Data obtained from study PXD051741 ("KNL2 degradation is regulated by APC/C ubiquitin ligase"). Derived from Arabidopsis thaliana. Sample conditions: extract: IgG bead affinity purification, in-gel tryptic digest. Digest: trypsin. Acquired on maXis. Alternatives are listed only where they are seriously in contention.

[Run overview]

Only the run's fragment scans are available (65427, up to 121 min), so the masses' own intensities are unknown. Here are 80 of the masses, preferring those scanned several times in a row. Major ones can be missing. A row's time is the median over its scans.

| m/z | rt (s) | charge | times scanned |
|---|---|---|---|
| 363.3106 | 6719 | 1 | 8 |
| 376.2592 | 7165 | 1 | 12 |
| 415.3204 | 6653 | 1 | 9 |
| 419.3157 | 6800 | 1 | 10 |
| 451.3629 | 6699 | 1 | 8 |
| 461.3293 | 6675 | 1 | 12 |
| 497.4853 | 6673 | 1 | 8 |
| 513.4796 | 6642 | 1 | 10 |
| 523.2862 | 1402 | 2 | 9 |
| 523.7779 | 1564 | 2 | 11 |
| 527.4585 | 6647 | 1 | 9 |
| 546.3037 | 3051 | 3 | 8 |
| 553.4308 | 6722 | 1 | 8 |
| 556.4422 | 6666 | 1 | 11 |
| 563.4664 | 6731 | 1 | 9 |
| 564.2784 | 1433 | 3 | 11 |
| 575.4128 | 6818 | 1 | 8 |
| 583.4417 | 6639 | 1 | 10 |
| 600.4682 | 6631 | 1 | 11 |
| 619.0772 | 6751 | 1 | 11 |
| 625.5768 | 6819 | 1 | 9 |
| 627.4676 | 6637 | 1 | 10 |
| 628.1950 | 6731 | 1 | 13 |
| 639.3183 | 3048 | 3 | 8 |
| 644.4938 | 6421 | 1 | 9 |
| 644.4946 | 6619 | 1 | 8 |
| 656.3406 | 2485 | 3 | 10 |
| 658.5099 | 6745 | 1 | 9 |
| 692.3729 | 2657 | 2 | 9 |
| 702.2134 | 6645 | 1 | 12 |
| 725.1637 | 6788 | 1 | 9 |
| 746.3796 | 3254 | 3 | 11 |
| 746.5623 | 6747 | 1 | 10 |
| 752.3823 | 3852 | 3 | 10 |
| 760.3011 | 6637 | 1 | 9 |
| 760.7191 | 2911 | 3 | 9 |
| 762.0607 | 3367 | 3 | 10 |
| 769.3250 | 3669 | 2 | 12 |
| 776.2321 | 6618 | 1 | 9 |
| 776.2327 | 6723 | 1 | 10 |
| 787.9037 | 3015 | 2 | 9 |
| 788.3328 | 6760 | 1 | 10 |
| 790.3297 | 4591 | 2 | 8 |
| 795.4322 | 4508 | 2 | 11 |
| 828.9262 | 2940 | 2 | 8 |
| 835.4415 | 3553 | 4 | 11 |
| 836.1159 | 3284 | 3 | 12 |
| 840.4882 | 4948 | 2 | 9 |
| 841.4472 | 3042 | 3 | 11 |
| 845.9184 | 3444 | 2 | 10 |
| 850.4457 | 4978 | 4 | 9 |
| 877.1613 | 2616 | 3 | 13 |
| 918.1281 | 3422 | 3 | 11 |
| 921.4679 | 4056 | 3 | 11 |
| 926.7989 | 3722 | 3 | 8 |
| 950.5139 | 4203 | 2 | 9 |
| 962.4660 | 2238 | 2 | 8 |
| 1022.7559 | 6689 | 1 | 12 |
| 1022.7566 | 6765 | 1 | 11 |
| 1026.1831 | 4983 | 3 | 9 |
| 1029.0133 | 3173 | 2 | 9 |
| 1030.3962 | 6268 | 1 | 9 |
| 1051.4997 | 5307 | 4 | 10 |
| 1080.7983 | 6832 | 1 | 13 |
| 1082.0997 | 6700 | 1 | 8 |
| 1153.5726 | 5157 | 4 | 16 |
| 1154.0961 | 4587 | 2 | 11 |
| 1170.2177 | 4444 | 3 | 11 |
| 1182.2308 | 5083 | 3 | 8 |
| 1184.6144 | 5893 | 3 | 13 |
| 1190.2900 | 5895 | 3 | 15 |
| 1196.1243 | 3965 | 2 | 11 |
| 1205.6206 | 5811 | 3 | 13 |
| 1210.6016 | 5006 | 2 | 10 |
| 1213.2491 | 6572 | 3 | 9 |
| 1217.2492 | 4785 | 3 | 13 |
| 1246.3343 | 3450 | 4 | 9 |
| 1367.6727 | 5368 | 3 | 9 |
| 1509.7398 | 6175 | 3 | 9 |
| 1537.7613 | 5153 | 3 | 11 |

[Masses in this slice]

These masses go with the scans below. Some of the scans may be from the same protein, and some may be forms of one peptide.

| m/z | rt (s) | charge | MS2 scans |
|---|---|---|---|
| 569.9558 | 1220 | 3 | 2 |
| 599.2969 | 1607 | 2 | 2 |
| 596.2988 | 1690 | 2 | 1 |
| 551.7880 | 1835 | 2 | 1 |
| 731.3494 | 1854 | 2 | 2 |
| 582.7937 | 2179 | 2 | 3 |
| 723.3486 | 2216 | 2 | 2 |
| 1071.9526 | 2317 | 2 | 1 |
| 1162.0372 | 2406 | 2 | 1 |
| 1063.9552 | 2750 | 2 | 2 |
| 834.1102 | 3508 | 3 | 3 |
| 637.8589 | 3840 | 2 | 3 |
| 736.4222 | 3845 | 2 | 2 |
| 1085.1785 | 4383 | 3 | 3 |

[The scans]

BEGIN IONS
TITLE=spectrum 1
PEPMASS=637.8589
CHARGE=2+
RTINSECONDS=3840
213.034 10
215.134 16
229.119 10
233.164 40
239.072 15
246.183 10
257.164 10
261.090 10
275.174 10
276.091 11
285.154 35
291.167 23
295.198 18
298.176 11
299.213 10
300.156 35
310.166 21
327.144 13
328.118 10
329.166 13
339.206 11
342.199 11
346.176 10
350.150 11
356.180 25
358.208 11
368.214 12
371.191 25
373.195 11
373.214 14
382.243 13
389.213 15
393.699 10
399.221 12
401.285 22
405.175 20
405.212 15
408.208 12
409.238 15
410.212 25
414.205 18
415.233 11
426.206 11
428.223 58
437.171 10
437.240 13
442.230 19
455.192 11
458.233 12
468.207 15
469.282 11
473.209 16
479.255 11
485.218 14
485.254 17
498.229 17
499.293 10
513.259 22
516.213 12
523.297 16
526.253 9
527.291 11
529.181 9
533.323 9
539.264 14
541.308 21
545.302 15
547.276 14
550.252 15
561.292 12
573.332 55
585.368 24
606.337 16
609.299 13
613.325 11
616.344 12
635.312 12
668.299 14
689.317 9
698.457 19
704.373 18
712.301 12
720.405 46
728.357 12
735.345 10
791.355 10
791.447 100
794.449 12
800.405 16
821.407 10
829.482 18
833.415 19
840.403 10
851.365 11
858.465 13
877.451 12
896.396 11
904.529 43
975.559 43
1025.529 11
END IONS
Likeliest peptide: GELALAFGDLLR
Est. probability: 70%
Alternative assignments: GEIALAFGDLLR (30%)
From: Ubiquitin carboxyl-terminal hydrolase 5 (UBP5, O22207) (or a close relative)
Peaks accounted for (first sequence): y3 401.285, y5 573.332, y6 720.405, y7 791.447, y8 904.529, y9 975.559, b3 300.156, b4 371.191, y4-NH3 499.293, internal-DLL 342.199, internal-GDLL 399.221

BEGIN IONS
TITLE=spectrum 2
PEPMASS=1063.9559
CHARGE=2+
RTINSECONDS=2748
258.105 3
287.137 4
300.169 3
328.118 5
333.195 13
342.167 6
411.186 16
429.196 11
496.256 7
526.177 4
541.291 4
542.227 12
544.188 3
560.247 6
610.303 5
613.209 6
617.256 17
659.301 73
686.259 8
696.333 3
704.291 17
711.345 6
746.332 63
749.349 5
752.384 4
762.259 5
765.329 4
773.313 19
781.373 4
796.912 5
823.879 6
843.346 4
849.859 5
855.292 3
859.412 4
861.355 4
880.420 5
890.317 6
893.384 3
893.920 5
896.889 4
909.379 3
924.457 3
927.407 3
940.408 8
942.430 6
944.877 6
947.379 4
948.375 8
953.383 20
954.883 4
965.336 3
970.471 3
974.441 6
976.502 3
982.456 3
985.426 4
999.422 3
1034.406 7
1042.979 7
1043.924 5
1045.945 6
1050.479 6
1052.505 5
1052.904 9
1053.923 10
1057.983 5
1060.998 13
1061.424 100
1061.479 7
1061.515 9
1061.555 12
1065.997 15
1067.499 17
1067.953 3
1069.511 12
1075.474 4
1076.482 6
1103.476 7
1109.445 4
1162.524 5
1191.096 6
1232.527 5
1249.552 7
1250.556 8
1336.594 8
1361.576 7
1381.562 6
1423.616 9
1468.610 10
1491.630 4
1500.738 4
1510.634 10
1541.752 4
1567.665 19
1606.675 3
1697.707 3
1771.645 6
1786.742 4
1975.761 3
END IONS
Likeliest peptide: [Acetyl]-AEVSMGSSSSSTDLSPEEER
Est. probability: 99%
Alternative assignments: none close
From: Ubiquitin carboxyl-terminal hydrolase 5 (UBP5, O22207)
Peaks accounted for: y5 659.301, y6 746.332, y7 859.412, y8 974.441, y9 1075.474, y10 1162.524, y11 1249.552, y12 1336.594, y13 1423.616, y14 1510.634, y15 1567.665, y16++ 849.859, y17++ 893.384, b3 342.167, b4 429.196, b5 560.247, b6 617.256, b7 704.291, b14 1381.562, b15 1468.610, y2-NH3 287.137, y11-NH3 1232.527, b4-H2O 411.186, b5-H2O 542.227, b8-H2O 773.313, b10-H2O 947.379, b11-H2O 1034.406, y11 isotope 1250.556

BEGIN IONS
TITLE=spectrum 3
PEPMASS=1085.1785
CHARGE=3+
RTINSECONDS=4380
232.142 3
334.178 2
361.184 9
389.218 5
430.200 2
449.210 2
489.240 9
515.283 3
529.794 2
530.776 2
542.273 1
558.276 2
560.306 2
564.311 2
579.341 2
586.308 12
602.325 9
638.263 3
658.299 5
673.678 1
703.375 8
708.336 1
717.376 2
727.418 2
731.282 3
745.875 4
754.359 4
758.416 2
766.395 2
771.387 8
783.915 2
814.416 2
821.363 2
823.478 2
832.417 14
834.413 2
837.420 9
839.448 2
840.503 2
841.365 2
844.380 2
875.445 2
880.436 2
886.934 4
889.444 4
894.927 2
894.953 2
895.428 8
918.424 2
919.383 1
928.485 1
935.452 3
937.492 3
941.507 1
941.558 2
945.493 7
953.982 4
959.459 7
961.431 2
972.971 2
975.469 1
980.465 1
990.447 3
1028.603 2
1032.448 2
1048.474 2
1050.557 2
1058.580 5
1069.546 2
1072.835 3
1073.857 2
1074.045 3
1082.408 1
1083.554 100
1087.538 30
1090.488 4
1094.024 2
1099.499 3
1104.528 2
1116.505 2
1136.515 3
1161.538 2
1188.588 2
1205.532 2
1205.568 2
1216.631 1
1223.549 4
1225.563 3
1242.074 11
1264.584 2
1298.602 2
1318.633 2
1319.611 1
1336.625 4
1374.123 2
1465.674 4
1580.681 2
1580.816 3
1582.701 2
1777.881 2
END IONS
Likeliest peptide: IDNSDLIYDSSLEDPSNTSEIIETLQEGR
Est. probability: 99%
Alternative assignments: none close
From: Ubiquitin carboxyl-terminal hydrolase 5 (UBP5, O22207)
Peaks accounted for: y2 232.142, y3 361.184, y4 489.240, y5 602.325, y6 703.375, y7 832.417, y8 945.493, y9 1058.580, y9++ 529.794, y15++ 837.420, y16++ 894.927, y17++ 959.459, y22++ 1242.074, y23++ 1298.602, b4 430.200, b6 658.299, b7 771.387, b10 1136.515, b11 1223.549, b12 1336.625, b13 1465.674, b14 1580.681, y7-H2O 814.416, y8-NH3 928.485, y20-H2O++ 1094.024, b7-NH3 754.359, b9-NH3 1032.448, b11-H2O 1205.532, b12-H2O 1318.633, b12-NH3 1319.611

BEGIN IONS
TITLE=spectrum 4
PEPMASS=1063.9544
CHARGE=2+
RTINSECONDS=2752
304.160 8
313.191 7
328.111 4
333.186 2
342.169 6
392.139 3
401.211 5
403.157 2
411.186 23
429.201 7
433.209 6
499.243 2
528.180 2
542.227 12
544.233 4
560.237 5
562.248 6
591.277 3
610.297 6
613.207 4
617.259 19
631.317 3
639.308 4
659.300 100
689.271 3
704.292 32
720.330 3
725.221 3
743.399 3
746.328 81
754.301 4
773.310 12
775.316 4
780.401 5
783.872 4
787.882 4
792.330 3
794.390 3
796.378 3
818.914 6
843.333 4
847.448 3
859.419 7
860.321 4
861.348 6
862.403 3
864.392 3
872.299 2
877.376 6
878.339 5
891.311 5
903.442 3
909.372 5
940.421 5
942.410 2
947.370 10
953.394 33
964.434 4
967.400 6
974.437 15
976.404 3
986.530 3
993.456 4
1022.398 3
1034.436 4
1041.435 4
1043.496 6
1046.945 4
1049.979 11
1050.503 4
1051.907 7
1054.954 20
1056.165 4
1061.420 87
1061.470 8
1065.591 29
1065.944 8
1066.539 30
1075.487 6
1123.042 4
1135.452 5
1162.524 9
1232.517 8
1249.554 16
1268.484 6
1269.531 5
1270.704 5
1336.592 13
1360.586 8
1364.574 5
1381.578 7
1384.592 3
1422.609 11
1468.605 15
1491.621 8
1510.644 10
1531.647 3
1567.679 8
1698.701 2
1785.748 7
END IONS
Same precursor as scan 2 and at about the same time. The peaks in common include that scan's y7, y8, y9, y10, y11, y12, y14 and y15.
Likeliest peptide: [Acetyl]-AEVSMGSSSSSTDLSPEEER
Est. probability: 99%
Alternative assignments: none close
From: Ubiquitin carboxyl-terminal hydrolase 5 (UBP5, O22207)
Peaks accounted for: y2 304.160, y3 433.209, y4 562.248, y5 659.300, y6 746.328, y7 859.419, y8 974.437, y9 1075.487, y10 1162.524, y11 1249.554, y12 1336.592, y14 1510.644, y15 1567.679, y16 1698.701, y17 1785.748, b3 342.169, b4 429.201, b5 560.237, b6 617.259, b7 704.292, b9 878.339, b13 1268.484, b14 1381.578, b15 1468.605, y4-H2O 544.233, y11-NH3 1232.517, b4-H2O 411.186, b5-H2O 542.227, b8-H2O 773.310, b10-H2O 947.370, b12-H2O 1135.452, parent-H2O++ 1054.954

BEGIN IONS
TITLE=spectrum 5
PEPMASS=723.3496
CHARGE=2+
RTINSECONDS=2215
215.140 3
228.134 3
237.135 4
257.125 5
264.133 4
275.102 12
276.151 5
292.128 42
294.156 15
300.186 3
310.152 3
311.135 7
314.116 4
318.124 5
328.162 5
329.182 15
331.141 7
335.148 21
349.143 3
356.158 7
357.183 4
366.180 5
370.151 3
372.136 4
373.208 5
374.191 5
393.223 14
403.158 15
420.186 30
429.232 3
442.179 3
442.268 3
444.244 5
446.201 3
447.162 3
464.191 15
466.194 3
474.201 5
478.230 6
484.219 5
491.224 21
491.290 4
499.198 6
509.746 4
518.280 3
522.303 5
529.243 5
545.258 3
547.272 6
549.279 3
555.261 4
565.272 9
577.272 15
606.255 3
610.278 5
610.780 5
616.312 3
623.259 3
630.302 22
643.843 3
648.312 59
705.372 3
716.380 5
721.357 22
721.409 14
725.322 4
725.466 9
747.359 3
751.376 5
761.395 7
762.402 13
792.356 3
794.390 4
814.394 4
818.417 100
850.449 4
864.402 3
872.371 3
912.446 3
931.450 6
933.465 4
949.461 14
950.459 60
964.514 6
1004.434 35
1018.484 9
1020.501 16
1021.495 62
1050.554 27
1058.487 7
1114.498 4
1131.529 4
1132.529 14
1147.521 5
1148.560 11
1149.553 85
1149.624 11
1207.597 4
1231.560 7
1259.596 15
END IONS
Likeliest peptide: TINLPDNEAEAMK
Est. probability: 90%
Alternative assignments: none close
From: Ubiquitin carboxyl-terminal hydrolase 5 (UBP5, O22207)
Peaks accounted for: y4 478.230, y5 549.279, y7 792.356, y9 1004.434, y11 1231.560, b2 215.140, b3 329.182, b4 442.268, y6-NH3++ 331.141, b9-H2O 950.459
Probably co-isolated: SVLESHFEELEK [z=2] - b4 429.232, y4 518.280, y6 794.390, y7 931.450, y8 1018.484, y9 1147.521

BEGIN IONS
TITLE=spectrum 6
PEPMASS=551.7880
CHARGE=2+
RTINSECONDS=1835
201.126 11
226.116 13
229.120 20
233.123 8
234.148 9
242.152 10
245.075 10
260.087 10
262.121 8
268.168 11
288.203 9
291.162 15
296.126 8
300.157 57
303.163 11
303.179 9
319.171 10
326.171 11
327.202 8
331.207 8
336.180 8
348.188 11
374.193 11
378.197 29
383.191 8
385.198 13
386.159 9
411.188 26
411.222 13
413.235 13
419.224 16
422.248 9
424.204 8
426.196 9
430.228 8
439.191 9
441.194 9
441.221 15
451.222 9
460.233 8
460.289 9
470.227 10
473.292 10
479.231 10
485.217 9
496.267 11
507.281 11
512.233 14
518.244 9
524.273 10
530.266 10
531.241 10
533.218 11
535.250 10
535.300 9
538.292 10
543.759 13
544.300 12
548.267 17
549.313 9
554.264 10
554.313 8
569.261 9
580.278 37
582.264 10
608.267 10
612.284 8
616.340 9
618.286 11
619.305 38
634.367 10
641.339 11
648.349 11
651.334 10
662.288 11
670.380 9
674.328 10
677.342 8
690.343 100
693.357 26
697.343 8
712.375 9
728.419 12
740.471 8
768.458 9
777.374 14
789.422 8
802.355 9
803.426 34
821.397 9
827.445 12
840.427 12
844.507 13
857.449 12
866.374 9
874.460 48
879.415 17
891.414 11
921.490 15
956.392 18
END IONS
Likeliest peptide: DIAIAAEANSK
Est. probability: 99%
Alternative assignments: none close
From: Ubiquitin carboxyl-terminal hydrolase 5 (UBP5, O22207)
Peaks accounted for: y2 234.148, y3 348.188, y4 419.224, y5 548.267, y6 619.305, y7 690.343, y8 803.426, y9 874.460, b2 229.120, b3 300.157, b4 413.235, y5-H2O 530.266, y5-NH3 531.241, y9-NH3 857.449, a2 201.126, internal-AIAA 327.202

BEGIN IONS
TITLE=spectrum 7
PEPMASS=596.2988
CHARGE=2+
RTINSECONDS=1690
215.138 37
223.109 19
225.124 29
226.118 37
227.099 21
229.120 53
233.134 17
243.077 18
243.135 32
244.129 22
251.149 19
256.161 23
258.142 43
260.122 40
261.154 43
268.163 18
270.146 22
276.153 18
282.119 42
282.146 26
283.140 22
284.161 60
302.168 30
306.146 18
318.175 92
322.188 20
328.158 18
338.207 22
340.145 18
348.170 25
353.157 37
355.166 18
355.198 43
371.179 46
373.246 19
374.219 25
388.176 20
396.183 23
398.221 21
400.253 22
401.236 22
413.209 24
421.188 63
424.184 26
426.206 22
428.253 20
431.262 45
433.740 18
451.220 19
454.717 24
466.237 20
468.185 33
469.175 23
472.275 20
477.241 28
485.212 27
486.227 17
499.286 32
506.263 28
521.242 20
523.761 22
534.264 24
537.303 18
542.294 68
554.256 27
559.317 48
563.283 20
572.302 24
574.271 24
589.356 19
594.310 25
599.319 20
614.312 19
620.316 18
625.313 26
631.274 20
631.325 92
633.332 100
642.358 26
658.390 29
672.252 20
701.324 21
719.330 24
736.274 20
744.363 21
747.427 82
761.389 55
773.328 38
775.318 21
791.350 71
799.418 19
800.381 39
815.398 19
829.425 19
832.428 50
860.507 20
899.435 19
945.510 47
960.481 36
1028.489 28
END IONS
Likeliest peptide: STLVC[Carbamidomethyl]PIC[Carbamidomethyl]NK
Est. probability: 90%
Alternative assignments: none close
From: Ubiquitin carboxyl-terminal hydrolase 5 (UBP5, O22207)
Peaks accounted for: y2 261.154, y3 421.188, y4 534.264, y5 631.325, y6 791.350, y6++ 396.183, b3 302.168, b4 401.236, y2-NH3 244.129, b3-H2O 284.161

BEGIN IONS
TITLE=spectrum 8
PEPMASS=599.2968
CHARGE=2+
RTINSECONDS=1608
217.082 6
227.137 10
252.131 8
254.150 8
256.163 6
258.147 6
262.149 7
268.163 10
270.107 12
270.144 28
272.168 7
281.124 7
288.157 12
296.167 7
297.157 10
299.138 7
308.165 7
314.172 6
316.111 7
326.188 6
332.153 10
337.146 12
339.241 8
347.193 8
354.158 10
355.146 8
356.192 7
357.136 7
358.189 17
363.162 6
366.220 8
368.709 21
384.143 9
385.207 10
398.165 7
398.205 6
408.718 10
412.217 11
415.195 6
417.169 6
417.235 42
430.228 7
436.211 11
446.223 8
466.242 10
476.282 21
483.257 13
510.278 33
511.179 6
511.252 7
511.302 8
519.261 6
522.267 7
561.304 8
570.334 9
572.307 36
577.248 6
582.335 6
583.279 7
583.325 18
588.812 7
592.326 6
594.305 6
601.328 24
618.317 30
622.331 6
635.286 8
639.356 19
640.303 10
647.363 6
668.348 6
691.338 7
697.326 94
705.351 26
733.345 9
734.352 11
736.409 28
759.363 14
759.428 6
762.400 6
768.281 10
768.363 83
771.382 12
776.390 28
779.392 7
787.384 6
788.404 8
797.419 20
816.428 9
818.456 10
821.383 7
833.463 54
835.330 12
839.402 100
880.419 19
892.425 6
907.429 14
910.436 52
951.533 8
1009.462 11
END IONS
Likeliest peptide: SSLAAAGGFSSSR
Est. probability: 99%
Alternative assignments: none close
From: Ubiquitin carboxyl-terminal hydrolase 5 (UBP5, O22207)
Peaks accounted for: y2 262.149, y4 436.211, y5 583.279, y6 640.303, y7 697.326, y8 768.363, y9 839.402, y10 910.436, b3 288.157, b5 430.228, y3-NH3 332.153, y9-H2O 821.383, y10-H2O 892.425, b3-H2O 270.144, b5-H2O 412.217, b6-H2O 483.257, internal-LAA 256.163

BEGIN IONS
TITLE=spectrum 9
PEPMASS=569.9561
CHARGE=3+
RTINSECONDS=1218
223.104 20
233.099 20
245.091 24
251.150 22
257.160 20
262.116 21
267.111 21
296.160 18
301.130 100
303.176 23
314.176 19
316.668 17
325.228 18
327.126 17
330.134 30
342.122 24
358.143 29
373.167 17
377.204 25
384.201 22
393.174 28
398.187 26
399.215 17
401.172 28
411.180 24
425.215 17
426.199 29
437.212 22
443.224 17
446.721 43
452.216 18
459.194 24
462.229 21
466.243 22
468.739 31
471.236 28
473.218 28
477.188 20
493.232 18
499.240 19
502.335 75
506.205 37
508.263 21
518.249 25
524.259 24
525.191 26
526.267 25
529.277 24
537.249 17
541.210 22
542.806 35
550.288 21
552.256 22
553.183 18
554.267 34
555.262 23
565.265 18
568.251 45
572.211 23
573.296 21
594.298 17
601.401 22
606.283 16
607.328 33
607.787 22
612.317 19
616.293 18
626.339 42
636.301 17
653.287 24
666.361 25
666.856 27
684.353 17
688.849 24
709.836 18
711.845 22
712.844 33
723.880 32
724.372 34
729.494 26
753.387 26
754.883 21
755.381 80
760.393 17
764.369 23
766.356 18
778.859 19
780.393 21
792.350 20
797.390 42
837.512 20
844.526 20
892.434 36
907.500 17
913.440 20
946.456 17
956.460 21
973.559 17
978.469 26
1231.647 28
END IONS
Likeliest peptide: FNNTEEEDKVGGLKK
Est. probability: 99%
Alternative assignments: none close
From: Ubiquitin carboxyl-terminal hydrolase 5 (UBP5, O22207)
Peaks accounted for: y5 502.335, y6 601.401, y7 729.494, y8 844.526, y9 973.559, y11 1231.647, y12++ 666.856, y13++ 723.880, b2 262.116, y10-H2O++ 542.806, y11-H2O++ 607.328, b2-NH3 245.091, b4-H2O 459.194

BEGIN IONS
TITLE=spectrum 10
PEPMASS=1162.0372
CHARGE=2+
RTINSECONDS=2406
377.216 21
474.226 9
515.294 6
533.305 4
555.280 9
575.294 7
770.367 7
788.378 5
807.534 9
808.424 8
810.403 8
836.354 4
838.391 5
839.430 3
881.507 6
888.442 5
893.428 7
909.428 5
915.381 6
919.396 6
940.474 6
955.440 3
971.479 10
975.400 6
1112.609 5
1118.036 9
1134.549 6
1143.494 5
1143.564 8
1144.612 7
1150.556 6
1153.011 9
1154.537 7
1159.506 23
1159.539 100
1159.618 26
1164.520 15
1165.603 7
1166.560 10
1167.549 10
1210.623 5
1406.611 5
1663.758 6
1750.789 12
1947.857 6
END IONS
Likeliest peptide: TGSVEVSQSFDNTYSSTGVTTR
Est. probability: 90%
Alternative assignments: none close
From: Ubiquitin carboxyl-terminal hydrolase 5 (UBP5, O22207)
Peaks accounted for: y3 377.216, y5 533.305, y8 808.424, y9 971.479, y15 1663.758, y16 1750.789, b5 474.226, b8 788.378, y5-H2O 515.294, b6-H2O 555.280, b8-H2O 770.367

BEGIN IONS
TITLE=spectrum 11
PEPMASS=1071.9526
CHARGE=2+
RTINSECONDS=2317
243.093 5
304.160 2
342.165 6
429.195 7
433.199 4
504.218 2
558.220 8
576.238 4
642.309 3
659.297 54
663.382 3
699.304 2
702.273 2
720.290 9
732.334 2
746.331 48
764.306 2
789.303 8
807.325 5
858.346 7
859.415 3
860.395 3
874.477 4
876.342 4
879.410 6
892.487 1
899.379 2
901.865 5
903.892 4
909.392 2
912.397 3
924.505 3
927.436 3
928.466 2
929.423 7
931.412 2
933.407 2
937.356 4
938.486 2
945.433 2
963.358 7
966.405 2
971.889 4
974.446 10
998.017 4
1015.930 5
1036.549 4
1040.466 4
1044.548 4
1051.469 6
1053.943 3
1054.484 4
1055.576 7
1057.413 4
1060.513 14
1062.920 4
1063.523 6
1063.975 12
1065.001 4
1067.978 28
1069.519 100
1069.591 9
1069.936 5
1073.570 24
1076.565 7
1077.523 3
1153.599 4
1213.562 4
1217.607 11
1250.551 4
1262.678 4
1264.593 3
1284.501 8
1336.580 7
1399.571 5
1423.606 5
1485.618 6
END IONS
Compared with scan 2, this peptide measures about 15.99 Da heavier. Shared peaks include that scan's b3, b4, y5, y6, y7, y8, y12 and y13. Shifted by that mass: that scan's b5 to 576.238, b7 to 720.290.
Likeliest peptide: [Acetyl]-AEVSM[Oxidation]GSSSSSTDLSPEEER
Est. probability: 99%
Alternative assignments: none close
From: Ubiquitin carboxyl-terminal hydrolase 5 (UBP5, O22207)
Peaks accounted for: y2 304.160, y3 433.199, y5 659.297, y6 746.331, y7 859.415, y8 974.446, y12 1336.580, y13 1423.606, b2 243.093, b3 342.165, b4 429.195, b5 576.238, b7 720.290, b8 807.325, b13 1284.501, b5-H2O 558.220, b7-H2O 702.273, b8-H2O 789.303, b9-H2O 876.342, b10-H2O 963.358

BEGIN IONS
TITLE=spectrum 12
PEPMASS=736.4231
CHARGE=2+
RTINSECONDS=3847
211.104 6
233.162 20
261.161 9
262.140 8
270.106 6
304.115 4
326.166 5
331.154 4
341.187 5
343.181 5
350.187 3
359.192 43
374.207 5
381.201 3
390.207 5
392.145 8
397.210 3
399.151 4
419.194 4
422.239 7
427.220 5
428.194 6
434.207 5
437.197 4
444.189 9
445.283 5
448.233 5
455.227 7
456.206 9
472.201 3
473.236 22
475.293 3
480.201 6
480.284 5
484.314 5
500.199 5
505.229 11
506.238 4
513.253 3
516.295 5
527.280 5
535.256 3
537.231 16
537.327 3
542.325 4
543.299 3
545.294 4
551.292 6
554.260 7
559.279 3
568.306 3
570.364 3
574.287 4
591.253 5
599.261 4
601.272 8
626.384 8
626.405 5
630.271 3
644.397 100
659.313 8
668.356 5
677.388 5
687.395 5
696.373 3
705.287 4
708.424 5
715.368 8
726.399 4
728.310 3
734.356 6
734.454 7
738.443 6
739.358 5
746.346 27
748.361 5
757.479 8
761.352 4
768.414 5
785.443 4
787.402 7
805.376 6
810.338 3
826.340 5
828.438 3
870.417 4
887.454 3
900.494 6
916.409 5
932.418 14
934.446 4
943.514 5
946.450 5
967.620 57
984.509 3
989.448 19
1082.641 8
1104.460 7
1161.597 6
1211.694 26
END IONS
Likeliest peptide: LFEDPLIPLSSIK
Est. probability: 90%
Alternative assignments: none close
From: Ubiquitin carboxyl-terminal hydrolase 5 (UBP5, O22207)
Peaks accounted for: y6 644.397, y7 757.479, y9 967.620, y9++ 484.314, y10 1082.641, y11 1211.694, b2 261.161, b3 390.207, b4 505.229, b6 715.368, b7 828.438, y6-H2O 626.384, a2 233.162, internal-FED 392.145

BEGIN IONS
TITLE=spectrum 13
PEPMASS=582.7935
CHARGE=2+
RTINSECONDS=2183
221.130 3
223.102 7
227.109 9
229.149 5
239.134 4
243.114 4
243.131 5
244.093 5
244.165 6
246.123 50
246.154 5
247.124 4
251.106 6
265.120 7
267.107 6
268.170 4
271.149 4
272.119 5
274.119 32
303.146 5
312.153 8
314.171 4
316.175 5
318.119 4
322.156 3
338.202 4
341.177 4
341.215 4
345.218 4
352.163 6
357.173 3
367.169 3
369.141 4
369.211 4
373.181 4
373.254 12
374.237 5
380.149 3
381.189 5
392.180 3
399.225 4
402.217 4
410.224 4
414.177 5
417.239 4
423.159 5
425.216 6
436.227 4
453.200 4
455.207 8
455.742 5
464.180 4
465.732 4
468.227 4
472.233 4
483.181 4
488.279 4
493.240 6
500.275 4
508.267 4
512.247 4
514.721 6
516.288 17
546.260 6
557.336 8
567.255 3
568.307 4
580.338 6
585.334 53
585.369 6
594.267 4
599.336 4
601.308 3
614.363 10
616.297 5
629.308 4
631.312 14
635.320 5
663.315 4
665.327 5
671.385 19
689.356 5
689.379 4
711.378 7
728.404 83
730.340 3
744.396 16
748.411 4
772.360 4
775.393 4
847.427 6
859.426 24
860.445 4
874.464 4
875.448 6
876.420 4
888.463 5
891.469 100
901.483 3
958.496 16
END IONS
Likeliest peptide: SWYGGGPTLAR
Est. probability: 99%
Alternative assignments: none close
From: Ubiquitin carboxyl-terminal hydrolase 5 (UBP5, O22207)
Peaks accounted for: y2 246.154, y5 557.336, y6 614.363, y7 671.385, y8 728.404, y9 891.469, b2 274.119, y8-NH3 711.378, a2 246.123, internal-GPTL 369.211, a2 isotope 247.124

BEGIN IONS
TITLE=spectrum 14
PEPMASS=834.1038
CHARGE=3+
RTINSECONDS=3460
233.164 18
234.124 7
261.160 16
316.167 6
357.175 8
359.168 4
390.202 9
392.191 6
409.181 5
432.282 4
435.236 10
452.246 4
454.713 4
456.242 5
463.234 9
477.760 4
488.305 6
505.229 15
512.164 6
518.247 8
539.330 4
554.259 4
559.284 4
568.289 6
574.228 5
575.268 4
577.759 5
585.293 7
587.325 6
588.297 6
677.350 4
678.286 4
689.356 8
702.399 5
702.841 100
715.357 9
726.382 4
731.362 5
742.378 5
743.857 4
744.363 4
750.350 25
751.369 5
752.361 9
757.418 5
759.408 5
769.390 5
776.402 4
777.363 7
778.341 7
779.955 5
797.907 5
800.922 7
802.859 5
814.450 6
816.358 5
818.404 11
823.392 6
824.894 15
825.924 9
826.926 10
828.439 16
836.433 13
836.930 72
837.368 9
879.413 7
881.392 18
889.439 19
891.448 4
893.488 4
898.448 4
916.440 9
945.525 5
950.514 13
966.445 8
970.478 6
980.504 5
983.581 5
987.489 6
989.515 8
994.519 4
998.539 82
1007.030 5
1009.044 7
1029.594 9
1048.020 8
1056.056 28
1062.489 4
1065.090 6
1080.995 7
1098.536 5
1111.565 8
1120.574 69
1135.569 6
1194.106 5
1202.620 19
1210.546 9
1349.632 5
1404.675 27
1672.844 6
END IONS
Compared with scan 12, the neutral mass is about 1028.46 Da heavier. Recurring here: that scan's b2, b3, b4, b6 and b7. Shifted by that mass, divided by the ion's charge: that scan's y6 to 1672.844 (y15 here), y9++ to 998.539 (y18++ here).
Likeliest peptide: LFEDPLIPLSSIKDDDHLAAYK
Est. probability: 90%
Alternative assignments: none close
From: Ubiquitin carboxyl-terminal hydrolase 5 (UBP5, O22207)
Peaks accounted for: y4 452.246, y6 702.399, y10++ 588.297, y15 1672.844, y15++ 836.930, y18++ 998.539, y19++ 1056.056, y20++ 1120.574, y21++ 1194.106, b2 261.160, b3 390.202, b4 505.229, b6 715.357, b7 828.439, y20-H2O++ 1111.565, b16-NH3++ 891.448, a2 233.164
Probably co-isolated: IDQVESLMPLMDM[Oxidation]K [z=2] - b3 357.175, b4 456.242, y6 750.350, y7 881.392, b8 916.440, y10 1210.546

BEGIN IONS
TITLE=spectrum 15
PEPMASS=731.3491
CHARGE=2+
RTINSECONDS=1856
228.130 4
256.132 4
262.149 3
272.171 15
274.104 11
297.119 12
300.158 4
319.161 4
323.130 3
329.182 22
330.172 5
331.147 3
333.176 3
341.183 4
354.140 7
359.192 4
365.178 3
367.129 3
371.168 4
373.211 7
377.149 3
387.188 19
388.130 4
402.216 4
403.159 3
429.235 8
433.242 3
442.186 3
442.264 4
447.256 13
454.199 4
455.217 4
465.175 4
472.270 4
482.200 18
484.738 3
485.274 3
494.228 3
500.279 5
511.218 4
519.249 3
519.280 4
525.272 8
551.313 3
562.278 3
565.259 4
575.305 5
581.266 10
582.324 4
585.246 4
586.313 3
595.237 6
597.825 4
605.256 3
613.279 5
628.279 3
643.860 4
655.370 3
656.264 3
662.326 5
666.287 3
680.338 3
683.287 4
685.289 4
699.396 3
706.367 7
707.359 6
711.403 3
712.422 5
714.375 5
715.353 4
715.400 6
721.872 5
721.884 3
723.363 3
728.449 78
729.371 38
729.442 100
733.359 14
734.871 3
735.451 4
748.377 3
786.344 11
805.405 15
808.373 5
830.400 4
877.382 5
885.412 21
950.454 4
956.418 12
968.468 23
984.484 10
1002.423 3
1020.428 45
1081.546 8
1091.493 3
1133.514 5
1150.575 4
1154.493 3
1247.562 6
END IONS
Against scan 5, the neutral mass is about 16.00 Da heavier. The peaks in common include that scan's b3 and b4. Moved by the same mass: that scan's y4 to 494.228, y9 to 1020.428, y11 to 1247.562.
Likeliest peptide: TINLPDNEAEAM[Oxidation]K
Est. probability: 90%
Alternative assignments: none close
From: Ubiquitin carboxyl-terminal hydrolase 5 (UBP5, O22207)
Peaks accounted for: y4 494.228, y5 565.259, y9 1020.428, y10 1133.514, y11 1247.562, b3 329.182, b4 442.264, b9 968.468, y9-H2O 1002.423, b9-H2O 950.454

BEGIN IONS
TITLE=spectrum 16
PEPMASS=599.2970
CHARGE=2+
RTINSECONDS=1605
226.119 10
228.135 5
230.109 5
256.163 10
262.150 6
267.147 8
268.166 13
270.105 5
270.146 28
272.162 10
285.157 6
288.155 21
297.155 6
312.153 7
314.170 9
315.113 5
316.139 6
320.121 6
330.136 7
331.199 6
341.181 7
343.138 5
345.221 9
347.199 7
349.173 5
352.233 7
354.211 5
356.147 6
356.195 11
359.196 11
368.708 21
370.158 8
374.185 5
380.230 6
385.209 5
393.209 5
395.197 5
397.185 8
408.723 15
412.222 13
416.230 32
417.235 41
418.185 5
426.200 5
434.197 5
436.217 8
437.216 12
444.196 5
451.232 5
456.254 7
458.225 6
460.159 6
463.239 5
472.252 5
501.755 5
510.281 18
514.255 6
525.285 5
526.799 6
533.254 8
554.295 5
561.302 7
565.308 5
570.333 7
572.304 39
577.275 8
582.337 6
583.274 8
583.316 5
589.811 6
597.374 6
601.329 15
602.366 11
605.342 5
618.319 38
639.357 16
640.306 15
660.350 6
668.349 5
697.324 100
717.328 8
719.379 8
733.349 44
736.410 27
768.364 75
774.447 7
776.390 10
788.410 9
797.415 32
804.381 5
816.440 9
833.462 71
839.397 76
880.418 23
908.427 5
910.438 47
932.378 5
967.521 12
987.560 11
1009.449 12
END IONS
The same precursor as scan 8 and at about the same time. Recurring here: scan 8's y2, y4, y5, y6, y7, y8, y9 and y10.
Likeliest peptide: SSLAAAGGFSSSR
Est. probability: 99%
Alternative assignments: none close
From: Ubiquitin carboxyl-terminal hydrolase 5 (UBP5, O22207)
Peaks accounted for: y2 262.150, y4 436.217, y5 583.274, y6 640.306, y7 697.324, y7++ 349.173, y8 768.364, y9 839.397, y10 910.438, b3 288.155, b4 359.196, b3-H2O 270.146, b4-H2O 341.181, b5-H2O 412.222, a4 331.199, internal-SLA 272.162
Probably co-isolated: QVGLPQPQAEK [z=2] - b2 228.135, b3 285.157, y5 572.304, y7 797.415, y9 967.521

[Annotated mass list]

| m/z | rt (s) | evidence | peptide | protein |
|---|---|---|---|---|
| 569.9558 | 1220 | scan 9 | FNNTEEEDKVGGLKK | UBP5 |
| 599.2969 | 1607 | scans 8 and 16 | SSLAAAGGFSSSR | UBP5 |
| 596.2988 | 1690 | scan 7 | STLVC[Carbamidomethyl]PIC[Carbamidomethyl]NK | UBP5 |
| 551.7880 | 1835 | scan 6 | DIAIAAEANSK | UBP5 |
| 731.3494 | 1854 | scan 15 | TINLPDNEAEAM[Oxidation]K | UBP5 |
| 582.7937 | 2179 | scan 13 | SWYGGGPTLAR | UBP5 |
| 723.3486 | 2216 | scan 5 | TINLPDNEAEAMK | UBP5 |
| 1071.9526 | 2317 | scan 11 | [Acetyl]-AEVSM[Oxidation]GSSSSSTDLSPEEER | UBP5 |
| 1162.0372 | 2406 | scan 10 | TGSVEVSQSFDNTYSSTGVTTR | UBP5 |
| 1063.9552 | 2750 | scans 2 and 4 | [Acetyl]-AEVSMGSSSSSTDLSPEEER | UBP5 |
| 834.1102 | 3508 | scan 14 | LFEDPLIPLSSIKDDDHLAAYK | UBP5 |
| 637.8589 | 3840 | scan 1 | GELALAFGDLLR (I or L uncertain) | UBP5 (or a close relative) |
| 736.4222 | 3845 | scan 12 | LFEDPLIPLSSIK | UBP5 |
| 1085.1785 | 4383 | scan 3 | IDNSDLIYDSSLEDPSNTSEIIETLQEGR | UBP5 |

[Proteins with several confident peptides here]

- Scans 1, 2, 3, 4, 5, 6, 7, 8, 9, 10, 11, 12, 13, 14, 15 and 16: 12 peptides of Ubiquitin carboxyl-terminal hydrolase 5 (UBP5, O22207). These scans cover residues 2-21, 26-36, 88-116, 131-141, 272-284, 289-310, 363-374, 471-480, 561-582, 670-684 and 709-721 of its 924 residues. 1 of the peptides could also come from a close relative.